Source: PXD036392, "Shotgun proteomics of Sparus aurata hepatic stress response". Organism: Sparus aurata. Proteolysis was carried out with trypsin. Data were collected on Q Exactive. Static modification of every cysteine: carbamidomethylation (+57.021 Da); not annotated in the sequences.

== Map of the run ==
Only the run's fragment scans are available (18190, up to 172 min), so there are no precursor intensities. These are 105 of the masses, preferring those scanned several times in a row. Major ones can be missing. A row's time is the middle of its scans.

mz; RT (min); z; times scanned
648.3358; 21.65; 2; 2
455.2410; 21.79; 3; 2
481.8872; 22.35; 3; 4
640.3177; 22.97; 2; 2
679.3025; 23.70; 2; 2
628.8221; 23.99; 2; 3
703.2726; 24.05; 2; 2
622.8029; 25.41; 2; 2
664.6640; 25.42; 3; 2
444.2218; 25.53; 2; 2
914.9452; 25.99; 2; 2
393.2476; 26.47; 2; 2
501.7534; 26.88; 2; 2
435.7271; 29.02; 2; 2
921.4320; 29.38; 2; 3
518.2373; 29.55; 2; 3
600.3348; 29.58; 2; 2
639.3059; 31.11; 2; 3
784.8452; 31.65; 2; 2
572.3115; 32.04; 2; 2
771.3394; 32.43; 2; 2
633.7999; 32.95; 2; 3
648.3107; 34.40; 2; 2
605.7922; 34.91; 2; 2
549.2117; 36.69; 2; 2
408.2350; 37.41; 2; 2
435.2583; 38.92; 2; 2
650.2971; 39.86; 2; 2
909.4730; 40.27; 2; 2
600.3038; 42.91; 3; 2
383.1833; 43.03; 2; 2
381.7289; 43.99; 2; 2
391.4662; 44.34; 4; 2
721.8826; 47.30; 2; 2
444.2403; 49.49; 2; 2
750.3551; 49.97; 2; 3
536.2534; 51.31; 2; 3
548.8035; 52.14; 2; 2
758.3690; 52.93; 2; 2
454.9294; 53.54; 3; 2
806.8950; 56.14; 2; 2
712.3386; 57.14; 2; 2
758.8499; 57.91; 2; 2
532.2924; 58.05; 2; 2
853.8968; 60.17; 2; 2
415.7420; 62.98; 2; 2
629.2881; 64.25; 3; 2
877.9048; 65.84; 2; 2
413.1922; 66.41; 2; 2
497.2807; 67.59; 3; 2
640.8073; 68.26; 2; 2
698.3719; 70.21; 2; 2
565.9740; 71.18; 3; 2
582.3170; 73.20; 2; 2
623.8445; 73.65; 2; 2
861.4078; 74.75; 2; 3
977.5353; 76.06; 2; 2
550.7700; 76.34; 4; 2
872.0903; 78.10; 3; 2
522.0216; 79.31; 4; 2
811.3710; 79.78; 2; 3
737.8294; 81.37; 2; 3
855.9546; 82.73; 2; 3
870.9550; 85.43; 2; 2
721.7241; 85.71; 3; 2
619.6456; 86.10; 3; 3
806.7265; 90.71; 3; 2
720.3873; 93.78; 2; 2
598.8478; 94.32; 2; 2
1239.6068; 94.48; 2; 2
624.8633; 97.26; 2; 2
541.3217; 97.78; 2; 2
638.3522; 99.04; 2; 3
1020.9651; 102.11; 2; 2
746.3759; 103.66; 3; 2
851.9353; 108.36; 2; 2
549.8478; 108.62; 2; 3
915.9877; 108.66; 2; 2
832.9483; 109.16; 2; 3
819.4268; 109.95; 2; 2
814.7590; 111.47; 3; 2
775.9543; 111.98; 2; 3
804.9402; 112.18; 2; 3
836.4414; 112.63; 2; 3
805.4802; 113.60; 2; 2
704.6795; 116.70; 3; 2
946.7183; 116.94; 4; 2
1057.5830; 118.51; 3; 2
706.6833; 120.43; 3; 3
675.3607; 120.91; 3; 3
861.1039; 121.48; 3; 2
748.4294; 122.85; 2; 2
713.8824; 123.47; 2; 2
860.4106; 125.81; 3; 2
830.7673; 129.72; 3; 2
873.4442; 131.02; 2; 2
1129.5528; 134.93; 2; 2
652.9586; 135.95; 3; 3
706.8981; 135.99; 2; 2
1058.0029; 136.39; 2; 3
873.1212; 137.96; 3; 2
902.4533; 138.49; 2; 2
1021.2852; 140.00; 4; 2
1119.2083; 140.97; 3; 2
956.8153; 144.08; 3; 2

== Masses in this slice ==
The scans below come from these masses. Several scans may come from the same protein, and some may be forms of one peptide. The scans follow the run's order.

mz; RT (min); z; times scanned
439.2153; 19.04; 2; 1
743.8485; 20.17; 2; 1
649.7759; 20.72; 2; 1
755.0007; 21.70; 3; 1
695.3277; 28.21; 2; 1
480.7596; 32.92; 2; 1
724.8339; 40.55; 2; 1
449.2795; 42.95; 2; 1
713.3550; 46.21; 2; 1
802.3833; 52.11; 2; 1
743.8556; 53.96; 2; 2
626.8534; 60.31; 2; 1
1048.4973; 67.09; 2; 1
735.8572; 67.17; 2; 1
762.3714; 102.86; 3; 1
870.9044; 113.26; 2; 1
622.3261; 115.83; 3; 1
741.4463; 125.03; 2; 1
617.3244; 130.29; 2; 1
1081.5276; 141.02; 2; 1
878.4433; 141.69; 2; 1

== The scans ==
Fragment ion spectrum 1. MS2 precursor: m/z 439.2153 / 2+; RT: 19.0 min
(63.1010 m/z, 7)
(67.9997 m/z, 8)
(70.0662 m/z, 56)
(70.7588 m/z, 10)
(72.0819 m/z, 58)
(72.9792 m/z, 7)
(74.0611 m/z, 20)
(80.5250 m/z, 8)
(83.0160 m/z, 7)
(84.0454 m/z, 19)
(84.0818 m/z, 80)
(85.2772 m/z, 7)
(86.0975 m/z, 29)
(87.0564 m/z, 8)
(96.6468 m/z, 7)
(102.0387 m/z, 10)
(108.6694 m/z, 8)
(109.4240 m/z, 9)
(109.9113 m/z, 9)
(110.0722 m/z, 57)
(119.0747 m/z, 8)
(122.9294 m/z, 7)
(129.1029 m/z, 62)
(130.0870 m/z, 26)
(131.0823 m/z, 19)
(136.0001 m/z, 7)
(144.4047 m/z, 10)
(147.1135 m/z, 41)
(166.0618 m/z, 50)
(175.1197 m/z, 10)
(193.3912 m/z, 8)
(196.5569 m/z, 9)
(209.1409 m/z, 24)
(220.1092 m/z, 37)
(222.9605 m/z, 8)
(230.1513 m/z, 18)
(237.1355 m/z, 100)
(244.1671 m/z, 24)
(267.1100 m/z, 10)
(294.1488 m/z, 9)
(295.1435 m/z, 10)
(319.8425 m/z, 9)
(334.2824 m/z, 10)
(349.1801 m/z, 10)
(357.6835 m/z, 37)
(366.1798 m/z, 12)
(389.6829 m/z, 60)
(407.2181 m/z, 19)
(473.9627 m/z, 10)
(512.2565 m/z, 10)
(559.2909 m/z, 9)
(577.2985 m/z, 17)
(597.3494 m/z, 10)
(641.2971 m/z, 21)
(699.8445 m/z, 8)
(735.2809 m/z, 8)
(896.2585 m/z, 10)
Peak annotations: {"147.11": "y1 +K", "294.15": "y2 +M[Oxidation]", "512.26": "y4 +FA", "641.30": "y5 +E", "389.68": "y6++ +H", "237.14": "b2 +VH", "366.18": "b3 +E", "129.10": "y1-H2O", "130.09": "y1-NH3", "230.15": "y2-CH4SO", "577.30": "y5-CH4SO", "357.68": "y6-CH4SO++", "209.14": "a2", "407.22": "prec-CH4SO++", "72.08": "immonium V", "84.05": "immonium E-H2O", "84.08": "immonium K-NH3", "110.07": "immonium H"}
Suggested sequence: VHEFAM[Oxidation]K - near certain, 99%

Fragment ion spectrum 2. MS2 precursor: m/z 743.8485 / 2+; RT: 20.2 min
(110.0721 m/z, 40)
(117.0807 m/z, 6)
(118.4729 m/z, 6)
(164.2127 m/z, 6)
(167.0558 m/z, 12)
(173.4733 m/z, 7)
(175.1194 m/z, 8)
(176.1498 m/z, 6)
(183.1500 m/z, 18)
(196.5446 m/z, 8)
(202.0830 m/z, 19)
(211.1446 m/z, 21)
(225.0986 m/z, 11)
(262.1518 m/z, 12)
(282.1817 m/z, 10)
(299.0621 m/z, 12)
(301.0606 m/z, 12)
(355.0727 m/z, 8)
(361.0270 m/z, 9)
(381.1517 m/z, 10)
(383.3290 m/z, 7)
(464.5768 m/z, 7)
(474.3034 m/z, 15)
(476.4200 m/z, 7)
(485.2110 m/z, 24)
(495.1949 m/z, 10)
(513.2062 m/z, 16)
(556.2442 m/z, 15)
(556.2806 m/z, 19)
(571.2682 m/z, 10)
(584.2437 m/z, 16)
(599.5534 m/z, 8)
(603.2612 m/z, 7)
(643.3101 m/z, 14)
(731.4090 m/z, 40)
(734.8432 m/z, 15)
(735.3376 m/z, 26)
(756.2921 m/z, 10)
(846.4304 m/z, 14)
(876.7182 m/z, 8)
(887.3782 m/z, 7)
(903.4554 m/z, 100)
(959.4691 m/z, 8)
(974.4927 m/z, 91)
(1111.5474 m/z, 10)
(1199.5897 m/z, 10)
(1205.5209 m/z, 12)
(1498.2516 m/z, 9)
Peak annotations: {"175.12": "y1 +R", "262.15": "y2 +S", "474.30": "y4 +LV", "731.41": "y6 +QE", "846.43": "y7 +D", "903.46": "y8 +G", "974.49": "y9 +A", "1111.55": "y10 +H", "556.28": "y10++", "643.31": "y12++ +SS", "202.08": "b2 +NS", "513.21": "b5 +SSH", "584.24": "b6 +A", "756.29": "b8 +GD", "495.19": "b5-H2O", "485.21": "a5", "734.84": "prec-H2O++", "735.34": "prec-NH3++", "225.10": "SH internal", "381.15": "HAGD internal", "110.07": "immonium H"}
Suggested sequence: NSSSHAGDQELVSR - near certain, 99%

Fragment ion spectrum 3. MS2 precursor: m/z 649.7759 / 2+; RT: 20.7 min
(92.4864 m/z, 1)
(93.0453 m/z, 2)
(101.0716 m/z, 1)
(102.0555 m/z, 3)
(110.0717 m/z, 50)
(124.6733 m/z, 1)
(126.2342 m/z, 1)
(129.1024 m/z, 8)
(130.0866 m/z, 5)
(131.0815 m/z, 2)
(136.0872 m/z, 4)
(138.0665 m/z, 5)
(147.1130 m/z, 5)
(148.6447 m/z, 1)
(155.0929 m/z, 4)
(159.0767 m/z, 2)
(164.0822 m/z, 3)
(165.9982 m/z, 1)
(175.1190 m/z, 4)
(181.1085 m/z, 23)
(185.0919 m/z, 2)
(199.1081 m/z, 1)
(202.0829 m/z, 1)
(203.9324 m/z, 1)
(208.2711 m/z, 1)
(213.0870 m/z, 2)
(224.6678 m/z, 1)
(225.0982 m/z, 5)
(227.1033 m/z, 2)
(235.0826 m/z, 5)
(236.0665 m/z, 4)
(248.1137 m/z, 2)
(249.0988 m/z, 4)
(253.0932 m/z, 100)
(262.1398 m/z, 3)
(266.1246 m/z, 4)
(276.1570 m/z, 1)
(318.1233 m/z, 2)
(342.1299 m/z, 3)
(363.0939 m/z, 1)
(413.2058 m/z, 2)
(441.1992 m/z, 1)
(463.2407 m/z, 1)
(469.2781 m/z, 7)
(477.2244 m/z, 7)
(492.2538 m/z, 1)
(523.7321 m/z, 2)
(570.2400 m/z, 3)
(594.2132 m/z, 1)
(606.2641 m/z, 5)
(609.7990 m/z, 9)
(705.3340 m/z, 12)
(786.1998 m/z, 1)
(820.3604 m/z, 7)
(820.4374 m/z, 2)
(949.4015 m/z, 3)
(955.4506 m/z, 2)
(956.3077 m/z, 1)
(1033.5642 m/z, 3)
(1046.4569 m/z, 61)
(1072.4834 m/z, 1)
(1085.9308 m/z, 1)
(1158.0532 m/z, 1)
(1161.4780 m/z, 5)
Peak annotations: {"175.12": "y1 +R", "477.22": "y4 +AAC", "606.26": "y5 +E", "705.33": "y6 +V", "820.36": "y7 +D", "949.40": "y8 +E", "1046.46": "y9 +P", "523.73": "y9++", "1161.48": "y10 +D", "253.09": "b2 +HD", "594.21": "b5 +PED", "318.12": "y2-NH3", "235.08": "b2-H2O", "225.10": "a2", "185.09": "DP-CO internal", "199.11": "PE-CO internal", "213.09": "DP internal", "227.10": "PE internal", "342.13": "DPE internal", "441.20": "PEDV internal", "570.24": "PEDVE internal", "102.06": "immonium E", "110.07": "immonium H"}
Suggested sequence: HDPEDVEAACR - near certain, 99%

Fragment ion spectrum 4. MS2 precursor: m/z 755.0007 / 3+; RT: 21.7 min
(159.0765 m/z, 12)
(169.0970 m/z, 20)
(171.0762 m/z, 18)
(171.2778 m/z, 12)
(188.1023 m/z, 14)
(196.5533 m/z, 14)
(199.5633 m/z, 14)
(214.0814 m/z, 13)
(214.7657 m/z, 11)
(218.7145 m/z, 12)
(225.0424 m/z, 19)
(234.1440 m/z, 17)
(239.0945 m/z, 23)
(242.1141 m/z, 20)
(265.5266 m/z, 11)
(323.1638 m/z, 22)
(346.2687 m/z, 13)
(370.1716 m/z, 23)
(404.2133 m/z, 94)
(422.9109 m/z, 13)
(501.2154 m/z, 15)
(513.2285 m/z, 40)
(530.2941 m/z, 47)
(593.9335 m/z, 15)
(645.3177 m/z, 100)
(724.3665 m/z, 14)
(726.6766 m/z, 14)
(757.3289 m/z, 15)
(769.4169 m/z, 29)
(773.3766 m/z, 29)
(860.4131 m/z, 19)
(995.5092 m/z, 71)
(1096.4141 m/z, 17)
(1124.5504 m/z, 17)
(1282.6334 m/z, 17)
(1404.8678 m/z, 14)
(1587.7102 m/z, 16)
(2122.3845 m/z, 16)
Peak annotations: {"234.14": "y2 +SK", "404.21": "y4 +P[Oxidation]G", "645.32": "y7 +P[Oxidation]GA", "323.16": "y7++", "773.38": "y9 +GA", "860.41": "y10 +S", "242.11": "b3 +GAP[Oxidation]", "370.17": "b5 +GA", "501.22": "b6 +M", "757.33": "b9 +GAQ"}
Suggested sequence: GAP[Oxidation]GAMGAQGATGESGSSGAP[Oxidation]GAP[Oxidation]GSK - long shot, 35% or another sequence or form - likely, 65%

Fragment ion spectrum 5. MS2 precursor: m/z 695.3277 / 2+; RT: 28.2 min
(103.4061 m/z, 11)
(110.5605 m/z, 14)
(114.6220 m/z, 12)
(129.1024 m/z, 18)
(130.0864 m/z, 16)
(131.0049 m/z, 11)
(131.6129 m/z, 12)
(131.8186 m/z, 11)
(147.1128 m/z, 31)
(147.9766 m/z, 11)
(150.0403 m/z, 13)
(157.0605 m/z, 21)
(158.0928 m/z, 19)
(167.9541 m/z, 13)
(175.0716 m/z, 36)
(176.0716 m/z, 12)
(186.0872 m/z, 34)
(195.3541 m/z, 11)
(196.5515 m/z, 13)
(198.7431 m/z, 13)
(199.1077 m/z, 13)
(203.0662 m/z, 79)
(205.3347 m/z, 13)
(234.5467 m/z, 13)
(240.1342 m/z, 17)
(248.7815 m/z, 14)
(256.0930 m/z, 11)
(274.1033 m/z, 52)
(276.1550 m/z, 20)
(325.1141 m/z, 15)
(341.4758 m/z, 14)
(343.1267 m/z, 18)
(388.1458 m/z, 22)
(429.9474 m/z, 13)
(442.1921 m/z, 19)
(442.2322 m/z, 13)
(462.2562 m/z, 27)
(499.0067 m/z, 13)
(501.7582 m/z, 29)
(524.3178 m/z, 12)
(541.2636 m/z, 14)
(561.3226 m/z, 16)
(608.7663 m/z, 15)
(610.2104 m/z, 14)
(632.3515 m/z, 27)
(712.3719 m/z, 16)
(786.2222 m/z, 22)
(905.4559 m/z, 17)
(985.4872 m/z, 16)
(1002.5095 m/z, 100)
Peak annotations: {"147.11": "y1 +K", "276.16": "y2 +E", "462.26": "y4 +SV", "561.32": "y5 +V", "905.46": "y8 +TNE", "1002.51": "y9 +P", "501.76": "y9++", "203.07": "b2 +SD", "274.10": "b3 +A", "388.15": "b4 +N", "129.10": "y1-H2O", "130.09": "y1-NH3", "985.49": "y9-NH3", "256.09": "b3-H2O", "175.07": "a2", "158.09": "AN-CO internal", "186.09": "AN internal", "199.11": "PT internal", "442.19": "PTNE internal", "541.26": "PTNEV internal"}
Suggested sequence: SDANPTNEVSVEK - near certain, 99%

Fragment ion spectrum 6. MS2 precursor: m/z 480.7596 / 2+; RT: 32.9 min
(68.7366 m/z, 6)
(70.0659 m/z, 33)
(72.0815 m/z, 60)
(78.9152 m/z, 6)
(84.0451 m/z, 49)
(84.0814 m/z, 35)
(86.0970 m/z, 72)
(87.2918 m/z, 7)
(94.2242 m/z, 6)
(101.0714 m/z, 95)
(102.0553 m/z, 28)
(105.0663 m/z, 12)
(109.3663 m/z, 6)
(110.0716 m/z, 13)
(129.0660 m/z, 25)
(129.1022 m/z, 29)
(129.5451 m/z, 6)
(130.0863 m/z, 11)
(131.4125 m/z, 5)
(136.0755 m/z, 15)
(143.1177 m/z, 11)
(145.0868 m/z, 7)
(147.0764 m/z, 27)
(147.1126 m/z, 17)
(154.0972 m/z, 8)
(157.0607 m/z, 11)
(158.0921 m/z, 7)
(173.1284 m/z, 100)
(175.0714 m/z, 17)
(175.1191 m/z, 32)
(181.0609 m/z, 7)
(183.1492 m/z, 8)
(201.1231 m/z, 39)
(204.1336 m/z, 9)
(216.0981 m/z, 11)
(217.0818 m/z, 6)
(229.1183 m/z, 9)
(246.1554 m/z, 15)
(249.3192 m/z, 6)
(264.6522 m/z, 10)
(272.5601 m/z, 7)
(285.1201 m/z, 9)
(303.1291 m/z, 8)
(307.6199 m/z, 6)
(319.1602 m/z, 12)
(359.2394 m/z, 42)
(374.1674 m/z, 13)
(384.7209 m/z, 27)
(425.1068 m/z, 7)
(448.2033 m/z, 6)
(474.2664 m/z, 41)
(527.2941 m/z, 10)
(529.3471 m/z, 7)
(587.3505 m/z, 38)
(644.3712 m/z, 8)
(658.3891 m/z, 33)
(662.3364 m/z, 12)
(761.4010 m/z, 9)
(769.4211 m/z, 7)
Peak annotations: {"175.12": "y1 +R", "246.16": "y2 +A", "359.24": "y3 +I", "474.27": "y4 +D", "587.35": "y5 +L", "658.39": "y6 +A", "175.07": "b2 +SS", "303.13": "b3 +Q", "374.17": "b4 +A", "158.09": "y1-NH3", "769.42": "y7-NH3", "384.72": "y7-H2O++", "157.06": "b2-H2O", "285.12": "b3-H2O", "147.08": "a2", "84.05": "immonium Q-NH3", "86.10": "immonium L/I", "101.07": "immonium Q"}
Suggested sequence: SSQALDIAR - near certain, 99%

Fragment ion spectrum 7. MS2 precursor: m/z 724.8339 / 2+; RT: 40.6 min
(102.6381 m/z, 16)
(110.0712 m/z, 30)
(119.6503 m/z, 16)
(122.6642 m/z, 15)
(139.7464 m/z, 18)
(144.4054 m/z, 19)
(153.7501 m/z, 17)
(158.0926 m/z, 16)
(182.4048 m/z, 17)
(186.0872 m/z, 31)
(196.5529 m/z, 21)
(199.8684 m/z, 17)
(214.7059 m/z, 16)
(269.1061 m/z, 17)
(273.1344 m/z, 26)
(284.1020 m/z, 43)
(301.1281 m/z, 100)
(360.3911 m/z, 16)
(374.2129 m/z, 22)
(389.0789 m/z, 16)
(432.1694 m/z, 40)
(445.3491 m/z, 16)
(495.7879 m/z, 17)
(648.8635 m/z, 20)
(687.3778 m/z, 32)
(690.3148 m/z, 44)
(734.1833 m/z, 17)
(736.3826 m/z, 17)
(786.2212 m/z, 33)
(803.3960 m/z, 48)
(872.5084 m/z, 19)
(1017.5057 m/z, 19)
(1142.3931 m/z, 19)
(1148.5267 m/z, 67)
Peak annotations: {"374.21": "y3 +AQR", "690.31": "y7", "803.40": "y8 +I", "1017.51": "y10 +VD", "1148.53": "y11 +M", "301.13": "b2 +YH", "432.17": "b3 +M", "158.09": "y1-NH3", "273.13": "a2", "269.11": "HM internal", "110.07": "immonium H"}
Suggested sequence: YHMVDIGGSDAQR - very likely, 90%

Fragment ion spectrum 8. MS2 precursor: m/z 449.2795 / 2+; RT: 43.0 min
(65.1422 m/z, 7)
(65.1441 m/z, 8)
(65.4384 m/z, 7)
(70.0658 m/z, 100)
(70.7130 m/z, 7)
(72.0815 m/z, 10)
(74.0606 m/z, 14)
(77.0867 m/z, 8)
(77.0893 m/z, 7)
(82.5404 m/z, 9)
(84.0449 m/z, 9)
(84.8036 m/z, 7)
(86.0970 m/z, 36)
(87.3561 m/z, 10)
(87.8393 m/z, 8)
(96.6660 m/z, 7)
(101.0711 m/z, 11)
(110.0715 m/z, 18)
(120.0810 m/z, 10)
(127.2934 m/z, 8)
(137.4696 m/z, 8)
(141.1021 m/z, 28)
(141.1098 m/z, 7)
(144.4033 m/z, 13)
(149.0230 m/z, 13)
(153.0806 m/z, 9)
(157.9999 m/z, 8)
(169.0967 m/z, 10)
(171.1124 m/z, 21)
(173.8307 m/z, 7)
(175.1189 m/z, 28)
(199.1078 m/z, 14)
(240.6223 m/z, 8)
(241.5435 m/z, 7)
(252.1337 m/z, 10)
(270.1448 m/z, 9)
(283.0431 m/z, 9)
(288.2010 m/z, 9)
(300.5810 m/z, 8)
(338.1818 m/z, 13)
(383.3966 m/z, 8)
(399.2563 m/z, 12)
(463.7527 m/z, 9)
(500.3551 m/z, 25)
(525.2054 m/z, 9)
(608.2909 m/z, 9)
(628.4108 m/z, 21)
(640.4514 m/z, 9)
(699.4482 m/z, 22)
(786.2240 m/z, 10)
Peak annotations: {"175.12": "y1 +R", "288.20": "y2 +L", "500.36": "y4 +VI", "628.41": "y5 +Q", "699.45": "y6 +A", "199.11": "b2 +TP", "270.14": "b3 +A", "252.13": "b3-H2O", "74.06": "a1", "171.11": "a2", "141.10": "PA-CO internal", "169.10": "PA internal", "70.07": "immonium P", "72.08": "immonium V", "84.04": "immonium Q-NH3", "86.10": "immonium L/I", "101.07": "immonium Q"}
Suggested sequence: TPAQVILR - likely, 70% or TPAQVLIR - long shot, 15% or TPAQVLLR - long shot, 15%

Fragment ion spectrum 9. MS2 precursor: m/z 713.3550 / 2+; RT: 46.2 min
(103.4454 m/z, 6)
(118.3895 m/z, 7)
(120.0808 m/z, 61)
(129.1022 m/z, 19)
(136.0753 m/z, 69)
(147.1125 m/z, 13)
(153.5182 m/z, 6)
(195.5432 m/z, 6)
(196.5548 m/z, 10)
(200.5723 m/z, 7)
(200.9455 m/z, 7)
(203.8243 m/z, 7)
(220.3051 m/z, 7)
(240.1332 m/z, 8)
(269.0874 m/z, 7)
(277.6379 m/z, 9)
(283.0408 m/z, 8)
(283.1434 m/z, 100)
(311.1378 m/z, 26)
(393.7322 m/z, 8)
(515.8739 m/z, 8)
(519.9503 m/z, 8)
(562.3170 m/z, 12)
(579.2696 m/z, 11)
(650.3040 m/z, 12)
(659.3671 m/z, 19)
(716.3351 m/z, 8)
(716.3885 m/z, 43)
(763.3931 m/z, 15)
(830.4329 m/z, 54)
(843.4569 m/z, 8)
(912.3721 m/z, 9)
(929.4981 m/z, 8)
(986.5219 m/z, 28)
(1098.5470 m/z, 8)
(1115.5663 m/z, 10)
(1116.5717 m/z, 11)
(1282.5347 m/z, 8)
Peak annotations: {"147.11": "y1 +K", "562.32": "y5", "659.37": "y6 +P", "716.39": "y7 +G", "830.43": "y8 +N", "929.50": "y9 +V", "986.52": "y10 +G", "1115.57": "y11 +E", "311.14": "b2 +FY", "129.10": "y1-H2O", "1098.55": "y11-NH3", "283.14": "a2", "120.08": "immonium F", "136.08": "immonium Y", "1116.57": "y11 13C"}
Suggested sequence: FYEGVNGPSTQVK - near certain, 99%

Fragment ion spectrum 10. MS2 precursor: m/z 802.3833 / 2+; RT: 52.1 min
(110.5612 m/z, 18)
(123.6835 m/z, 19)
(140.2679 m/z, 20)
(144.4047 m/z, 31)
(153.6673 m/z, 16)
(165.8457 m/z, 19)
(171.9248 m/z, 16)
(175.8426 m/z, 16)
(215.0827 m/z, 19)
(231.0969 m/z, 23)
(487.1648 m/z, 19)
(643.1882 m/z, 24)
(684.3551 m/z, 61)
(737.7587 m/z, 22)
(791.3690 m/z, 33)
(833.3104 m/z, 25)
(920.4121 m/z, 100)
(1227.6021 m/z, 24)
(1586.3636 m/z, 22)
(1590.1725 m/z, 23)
Peak annotations: {"920.41": "y10", "684.36": "b6"}
Suggested sequence: TTNRNPGGGGNSTQSR - toss-up, 60% or another sequence or form - toss-up, 40%

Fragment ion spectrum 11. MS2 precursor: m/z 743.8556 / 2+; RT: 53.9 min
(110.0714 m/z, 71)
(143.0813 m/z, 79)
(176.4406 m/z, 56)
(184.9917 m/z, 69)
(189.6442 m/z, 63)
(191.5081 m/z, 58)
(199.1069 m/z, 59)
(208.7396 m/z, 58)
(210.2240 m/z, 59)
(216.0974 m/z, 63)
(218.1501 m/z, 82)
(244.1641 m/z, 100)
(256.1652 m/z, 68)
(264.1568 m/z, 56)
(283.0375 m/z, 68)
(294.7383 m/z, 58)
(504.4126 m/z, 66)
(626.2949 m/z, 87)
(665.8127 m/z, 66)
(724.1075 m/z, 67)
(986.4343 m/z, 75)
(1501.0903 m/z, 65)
Peak annotations: {"218.15": "y2 +AK", "626.29": "y6", "986.43": "y10", "143.08": "b2 +AA", "256.17": "b3 +L", "216.10": "GTG internal"}
Suggested sequence: AALSGTGGM[Oxidation]VGYGMAK - very likely, 90%

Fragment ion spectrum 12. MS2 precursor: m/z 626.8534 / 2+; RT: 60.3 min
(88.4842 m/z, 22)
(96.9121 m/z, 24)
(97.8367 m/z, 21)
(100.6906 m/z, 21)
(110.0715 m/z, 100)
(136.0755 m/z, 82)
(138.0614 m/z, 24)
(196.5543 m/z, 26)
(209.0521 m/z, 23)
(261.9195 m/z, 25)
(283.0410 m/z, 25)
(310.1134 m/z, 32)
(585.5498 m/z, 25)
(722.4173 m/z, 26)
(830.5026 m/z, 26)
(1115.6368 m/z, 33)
Peak annotations: {"830.50": "y7", "1115.64": "y10 +GDL", "310.11": "b3 +HGD", "110.07": "immonium H"}
Suggested sequence: HGDLLILNTTR - very likely, 90%

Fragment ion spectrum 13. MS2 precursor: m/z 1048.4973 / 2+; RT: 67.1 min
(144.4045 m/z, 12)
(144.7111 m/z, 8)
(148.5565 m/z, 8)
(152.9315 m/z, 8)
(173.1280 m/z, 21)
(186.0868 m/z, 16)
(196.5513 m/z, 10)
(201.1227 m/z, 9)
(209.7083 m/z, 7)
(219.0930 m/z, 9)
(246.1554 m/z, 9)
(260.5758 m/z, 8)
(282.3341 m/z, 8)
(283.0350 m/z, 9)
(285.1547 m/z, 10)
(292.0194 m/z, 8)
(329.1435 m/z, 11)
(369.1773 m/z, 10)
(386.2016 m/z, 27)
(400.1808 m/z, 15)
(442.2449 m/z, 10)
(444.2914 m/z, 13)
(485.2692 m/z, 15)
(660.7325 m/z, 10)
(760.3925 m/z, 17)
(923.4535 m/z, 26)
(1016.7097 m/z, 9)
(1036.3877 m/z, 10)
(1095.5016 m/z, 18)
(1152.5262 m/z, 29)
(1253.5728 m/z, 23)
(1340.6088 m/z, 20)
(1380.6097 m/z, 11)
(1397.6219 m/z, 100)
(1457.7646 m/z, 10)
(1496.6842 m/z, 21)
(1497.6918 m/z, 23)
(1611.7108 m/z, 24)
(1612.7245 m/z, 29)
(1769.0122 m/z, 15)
Peak annotations: {"246.16": "y2 +AR", "444.29": "y4 +VV", "760.39": "y7 +SND", "923.45": "y8 +Y", "1095.50": "y10 +GD", "1152.53": "y11 +G", "1253.57": "y12 +T", "1340.61": "y13 +S", "1397.62": "y14 +G", "1496.68": "y15 +V", "1611.71": "y16 +D", "201.12": "b2 +TV", "386.20": "b4 +AN", "485.27": "b5 +V", "1380.61": "y14-NH3", "369.18": "b4-NH3", "173.13": "a2", "186.09": "AN internal", "285.15": "VAN internal", "329.14": "NVD internal", "400.18": "ANVD internal", "1497.69": "y15 13C", "1612.72": "y16 13C"}
Suggested sequence: TVANVDVGSTGGDYSNDVVAR - near certain, 99%

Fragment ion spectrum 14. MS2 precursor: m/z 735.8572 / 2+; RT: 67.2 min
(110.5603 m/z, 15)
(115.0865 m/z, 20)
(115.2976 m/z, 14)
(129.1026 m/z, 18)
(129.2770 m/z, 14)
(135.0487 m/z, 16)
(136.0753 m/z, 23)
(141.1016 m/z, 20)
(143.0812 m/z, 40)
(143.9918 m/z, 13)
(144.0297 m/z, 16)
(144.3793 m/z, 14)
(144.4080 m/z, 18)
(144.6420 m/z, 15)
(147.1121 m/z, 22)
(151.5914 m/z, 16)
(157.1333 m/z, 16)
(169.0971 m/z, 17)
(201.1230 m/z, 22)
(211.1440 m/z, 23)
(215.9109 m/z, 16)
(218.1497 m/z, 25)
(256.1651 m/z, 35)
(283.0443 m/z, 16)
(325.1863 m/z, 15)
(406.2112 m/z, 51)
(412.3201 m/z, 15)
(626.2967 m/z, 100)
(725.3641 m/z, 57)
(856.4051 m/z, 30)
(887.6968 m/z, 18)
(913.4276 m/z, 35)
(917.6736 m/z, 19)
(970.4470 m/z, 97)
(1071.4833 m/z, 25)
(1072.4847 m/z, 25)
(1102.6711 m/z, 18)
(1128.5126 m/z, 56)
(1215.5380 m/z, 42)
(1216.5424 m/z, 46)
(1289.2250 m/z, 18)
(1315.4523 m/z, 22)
Against scan 11, the neutral mass is about 16.00 Da lighter. Recurring here: scan 11's b2, b3, y2 and y6. Moved by the same mass: that scan's y10 to 970.45.
Peak annotations: {"147.11": "y1 +K", "218.15": "y2 +A", "406.21": "y4 +GM", "626.30": "y6 +GY", "725.36": "y7 +V", "856.41": "y8 +M", "913.43": "y9 +G", "970.45": "y10 +G", "1128.51": "y12 +GT", "1215.54": "y13 +S", "143.08": "b2 +AA", "256.17": "b3 +L", "129.10": "y1-H2O", "201.12": "y2-NH3", "325.19": "b4-H2O", "115.09": "a2", "136.08": "immonium Y", "1216.54": "y13 13C"}
Suggested sequence: AALSGTGGMVGYGMAK - near certain, 99%

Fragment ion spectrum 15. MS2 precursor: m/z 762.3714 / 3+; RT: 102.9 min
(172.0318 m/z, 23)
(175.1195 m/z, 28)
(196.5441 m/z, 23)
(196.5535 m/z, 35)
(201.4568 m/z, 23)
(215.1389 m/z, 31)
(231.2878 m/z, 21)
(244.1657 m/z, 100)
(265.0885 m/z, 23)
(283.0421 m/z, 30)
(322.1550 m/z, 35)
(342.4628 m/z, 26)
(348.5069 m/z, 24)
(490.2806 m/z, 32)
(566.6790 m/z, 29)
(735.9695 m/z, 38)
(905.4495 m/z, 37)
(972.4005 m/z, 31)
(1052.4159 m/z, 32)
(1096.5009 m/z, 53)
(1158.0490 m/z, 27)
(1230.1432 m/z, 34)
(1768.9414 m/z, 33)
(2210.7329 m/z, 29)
Peak annotations: no ion series assigned
Suggested sequence: no confident match

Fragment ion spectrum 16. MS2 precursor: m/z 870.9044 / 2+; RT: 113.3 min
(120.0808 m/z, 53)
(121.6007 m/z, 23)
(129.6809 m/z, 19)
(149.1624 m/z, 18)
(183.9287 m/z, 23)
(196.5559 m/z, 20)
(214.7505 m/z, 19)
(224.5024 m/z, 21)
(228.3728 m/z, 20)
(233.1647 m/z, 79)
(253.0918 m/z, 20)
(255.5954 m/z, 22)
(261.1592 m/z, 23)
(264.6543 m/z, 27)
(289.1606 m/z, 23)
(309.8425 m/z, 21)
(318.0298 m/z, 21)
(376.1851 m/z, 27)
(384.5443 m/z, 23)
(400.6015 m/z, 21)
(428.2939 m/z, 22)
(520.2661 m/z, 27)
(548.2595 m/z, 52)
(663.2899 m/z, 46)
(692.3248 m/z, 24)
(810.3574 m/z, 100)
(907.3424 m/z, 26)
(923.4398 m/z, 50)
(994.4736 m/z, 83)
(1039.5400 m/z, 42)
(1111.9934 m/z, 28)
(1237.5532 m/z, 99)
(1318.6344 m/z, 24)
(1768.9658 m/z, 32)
Peak annotations: {"289.16": "y2 +NR", "548.26": "y4 +QM", "663.29": "y5 +D", "810.36": "y6 +F", "923.44": "y7 +I", "994.47": "y8 +A", "1237.55": "y11 +GGE", "261.16": "b2 +LF", "376.19": "b3 +D", "233.16": "a2", "120.08": "immonium F"}
Suggested sequence: LFDQGGEAIFDQMNR - near certain, 99%

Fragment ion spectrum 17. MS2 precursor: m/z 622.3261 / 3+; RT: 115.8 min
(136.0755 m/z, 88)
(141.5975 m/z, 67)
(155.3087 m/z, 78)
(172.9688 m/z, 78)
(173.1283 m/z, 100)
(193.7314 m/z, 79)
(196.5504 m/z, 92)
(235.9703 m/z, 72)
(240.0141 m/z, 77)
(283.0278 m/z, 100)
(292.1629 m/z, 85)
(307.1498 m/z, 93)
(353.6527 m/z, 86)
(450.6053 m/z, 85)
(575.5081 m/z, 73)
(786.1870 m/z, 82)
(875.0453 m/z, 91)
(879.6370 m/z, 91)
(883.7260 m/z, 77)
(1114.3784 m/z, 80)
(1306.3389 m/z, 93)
Peak annotations: no ion series assigned
Suggested sequence: no peptide assigned

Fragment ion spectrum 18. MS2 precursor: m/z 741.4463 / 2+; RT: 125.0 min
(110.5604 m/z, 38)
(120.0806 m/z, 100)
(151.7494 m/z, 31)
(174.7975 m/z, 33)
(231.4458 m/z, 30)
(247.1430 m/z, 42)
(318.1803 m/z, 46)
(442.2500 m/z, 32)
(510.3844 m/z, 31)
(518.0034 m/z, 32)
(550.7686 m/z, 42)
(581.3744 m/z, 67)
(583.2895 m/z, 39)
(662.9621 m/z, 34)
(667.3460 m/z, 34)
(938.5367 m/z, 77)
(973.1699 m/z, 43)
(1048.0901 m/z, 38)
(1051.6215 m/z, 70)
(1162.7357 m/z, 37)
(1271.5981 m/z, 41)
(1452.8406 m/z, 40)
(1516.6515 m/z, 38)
Peak annotations: {"581.37": "y5", "938.54": "y8 +TQQ", "1051.62": "y9 +L", "318.18": "b3 +FGL", "120.08": "immonium F"}
Suggested sequence: FGLLLTQQPRPVL - very likely, 90%

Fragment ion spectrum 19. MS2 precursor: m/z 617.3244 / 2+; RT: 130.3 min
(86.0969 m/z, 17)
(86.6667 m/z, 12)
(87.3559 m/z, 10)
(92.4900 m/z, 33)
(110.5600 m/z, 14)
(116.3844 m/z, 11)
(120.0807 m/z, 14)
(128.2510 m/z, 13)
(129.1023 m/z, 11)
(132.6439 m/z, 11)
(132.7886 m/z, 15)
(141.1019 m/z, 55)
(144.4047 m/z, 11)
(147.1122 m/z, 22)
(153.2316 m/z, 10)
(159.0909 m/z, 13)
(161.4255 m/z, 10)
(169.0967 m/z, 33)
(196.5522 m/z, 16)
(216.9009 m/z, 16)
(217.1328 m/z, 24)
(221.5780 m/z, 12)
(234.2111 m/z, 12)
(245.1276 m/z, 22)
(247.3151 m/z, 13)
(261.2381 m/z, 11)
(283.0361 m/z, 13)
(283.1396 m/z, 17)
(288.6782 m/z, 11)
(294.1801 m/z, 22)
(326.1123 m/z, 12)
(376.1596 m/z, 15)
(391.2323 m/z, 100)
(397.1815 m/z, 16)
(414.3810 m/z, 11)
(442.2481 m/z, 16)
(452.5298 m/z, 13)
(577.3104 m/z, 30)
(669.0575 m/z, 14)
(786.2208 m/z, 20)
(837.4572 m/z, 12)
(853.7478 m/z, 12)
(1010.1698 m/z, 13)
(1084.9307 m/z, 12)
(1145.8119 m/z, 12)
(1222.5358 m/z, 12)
Peak annotations: {"147.11": "y1 +K", "294.18": "y2 +F", "391.23": "y3 +P", "577.31": "y4 +W", "837.46": "y6 +FL", "169.10": "b2 +PA", "283.14": "b3 +N", "397.18": "b4 +N", "129.10": "y1-H2O", "141.10": "a2", "217.13": "PF-CO internal", "245.13": "PF internal", "376.16": "NNF internal", "86.10": "immonium L/I", "120.08": "immonium F", "159.09": "immonium W"}
Suggested sequence: PANNFLWPFK - near certain, 99%

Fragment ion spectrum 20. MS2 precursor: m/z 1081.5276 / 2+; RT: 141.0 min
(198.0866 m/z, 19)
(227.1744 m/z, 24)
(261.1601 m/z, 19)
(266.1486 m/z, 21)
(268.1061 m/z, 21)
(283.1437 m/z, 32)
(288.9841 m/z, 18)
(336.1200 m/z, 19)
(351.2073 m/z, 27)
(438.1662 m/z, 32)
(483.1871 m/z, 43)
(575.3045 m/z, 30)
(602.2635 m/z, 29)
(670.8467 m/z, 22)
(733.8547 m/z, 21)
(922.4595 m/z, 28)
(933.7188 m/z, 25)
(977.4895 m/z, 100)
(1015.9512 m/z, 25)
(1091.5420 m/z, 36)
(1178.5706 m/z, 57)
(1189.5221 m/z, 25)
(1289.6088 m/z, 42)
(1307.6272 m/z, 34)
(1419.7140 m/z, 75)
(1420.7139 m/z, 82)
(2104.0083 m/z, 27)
Peak annotations: {"575.30": "y5", "977.49": "y9", "1091.54": "y10 +N", "1178.57": "y11 +S", "1419.71": "y13 +LQ", "483.19": "b4", "1289.61": "y12-NH3", "283.14": "a2", "227.17": "IL internal", "261.16": "FI internal", "336.12": "YGD internal", "1420.71": "y13 13C"}
Suggested sequence: FYGDFILQSNPASFEEAVK - very likely, 90%

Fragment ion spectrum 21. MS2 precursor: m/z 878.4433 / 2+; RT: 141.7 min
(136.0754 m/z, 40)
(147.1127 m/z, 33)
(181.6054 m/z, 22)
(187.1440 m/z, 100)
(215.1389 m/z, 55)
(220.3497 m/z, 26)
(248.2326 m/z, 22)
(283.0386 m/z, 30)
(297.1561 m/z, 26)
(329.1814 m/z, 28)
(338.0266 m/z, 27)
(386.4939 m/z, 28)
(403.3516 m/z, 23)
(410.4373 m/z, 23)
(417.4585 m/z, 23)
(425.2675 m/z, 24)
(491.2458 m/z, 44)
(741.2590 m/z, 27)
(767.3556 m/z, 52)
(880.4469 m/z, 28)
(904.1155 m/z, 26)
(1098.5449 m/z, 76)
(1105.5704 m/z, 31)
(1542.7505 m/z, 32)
Peak annotations: {"147.11": "y1 +K", "491.25": "y4 +TQD", "767.36": "y6 +FE", "880.45": "y7 +I", "1098.54": "y9 +AF", "215.14": "b2 +TL", "329.18": "b3 +N", "187.14": "a2"}
Suggested sequence: TLNSLEAFIFETQDK - near certain, 99%

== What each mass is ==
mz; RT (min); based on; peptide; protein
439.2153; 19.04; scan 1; VHEFAM[Oxidation]K; AMDHD1
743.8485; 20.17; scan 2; NSSSHAGDQELVSR; eef1da
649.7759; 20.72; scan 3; HDPEDVEAACR; akr1a1a
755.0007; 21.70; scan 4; GAP[Oxidation]GAMGAQGATGESGSSGAP[Oxidation]GAP[Oxidation]GSK (only a guess); COL1A1, if the peptide is right
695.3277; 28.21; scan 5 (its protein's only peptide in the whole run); SDANPTNEVSVEK; Haptoglobin (A0A1Z1ED51) (rests on one peptide)
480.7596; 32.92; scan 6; SSQALDIAR; si:ch211-161h7.8
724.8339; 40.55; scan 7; YHMVDIGGSDAQR; TTC38
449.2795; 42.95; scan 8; TPAQVILR (I or L uncertain); akr1a1a
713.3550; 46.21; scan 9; FYEGVNGPSTQVK; eef1da
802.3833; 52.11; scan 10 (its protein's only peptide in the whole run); TTNRNPGGGGNSTQSR (uncertain); EFNB3, if the peptide is right (rests on one peptide)
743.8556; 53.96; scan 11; AALSGTGGM[Oxidation]VGYGMAK; QDPR
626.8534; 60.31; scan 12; HGDLLILNTTR; AMDHD1
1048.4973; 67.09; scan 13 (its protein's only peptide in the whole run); TVANVDVGSTGGDYSNDVVAR; Lysozyme g (A0A671VMJ2) (rests on one peptide)
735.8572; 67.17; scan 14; AALSGTGGMVGYGMAK; QDPR
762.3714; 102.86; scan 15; unknown; -
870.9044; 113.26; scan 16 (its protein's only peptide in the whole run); LFDQGGEAIFDQMNR; UQCR10 (rests on one peptide)
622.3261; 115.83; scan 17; unknown; -
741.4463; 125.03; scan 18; FGLLLTQQPRPVL; NOP10
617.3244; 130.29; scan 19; PANNFLWPFK; RPL7
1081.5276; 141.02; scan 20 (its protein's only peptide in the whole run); FYGDFILQSNPASFEEAVK; B30.2/SPRY domain-containing protein (A0A671Y0X7) (rests on one peptide)
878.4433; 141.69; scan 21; TLNSLEAFIFETQDK; HYOU1

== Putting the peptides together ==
- Scans 1 and 12: 2 peptides of Probable imidazolonepropionase (AMDHD1, A0A671WWB4). These scans cover residues 97-103 and 388-398 of its 432 residues.
- Scans 2 and 9: 2 peptides of Eukaryotic translation elongation factor 1 delta a (guanine nucleotide exchange protein) (eef1da, A0A671VK19). These scans cover residues 228-240 and 257-270 of its 456 residues.
- Scans 3 and 8: 2 peptides of alcohol dehydrogenase (NADP(+)) (akr1a1a, A0A671VS04). These scans cover residues 85-95 and 243-250 of its 324 residues.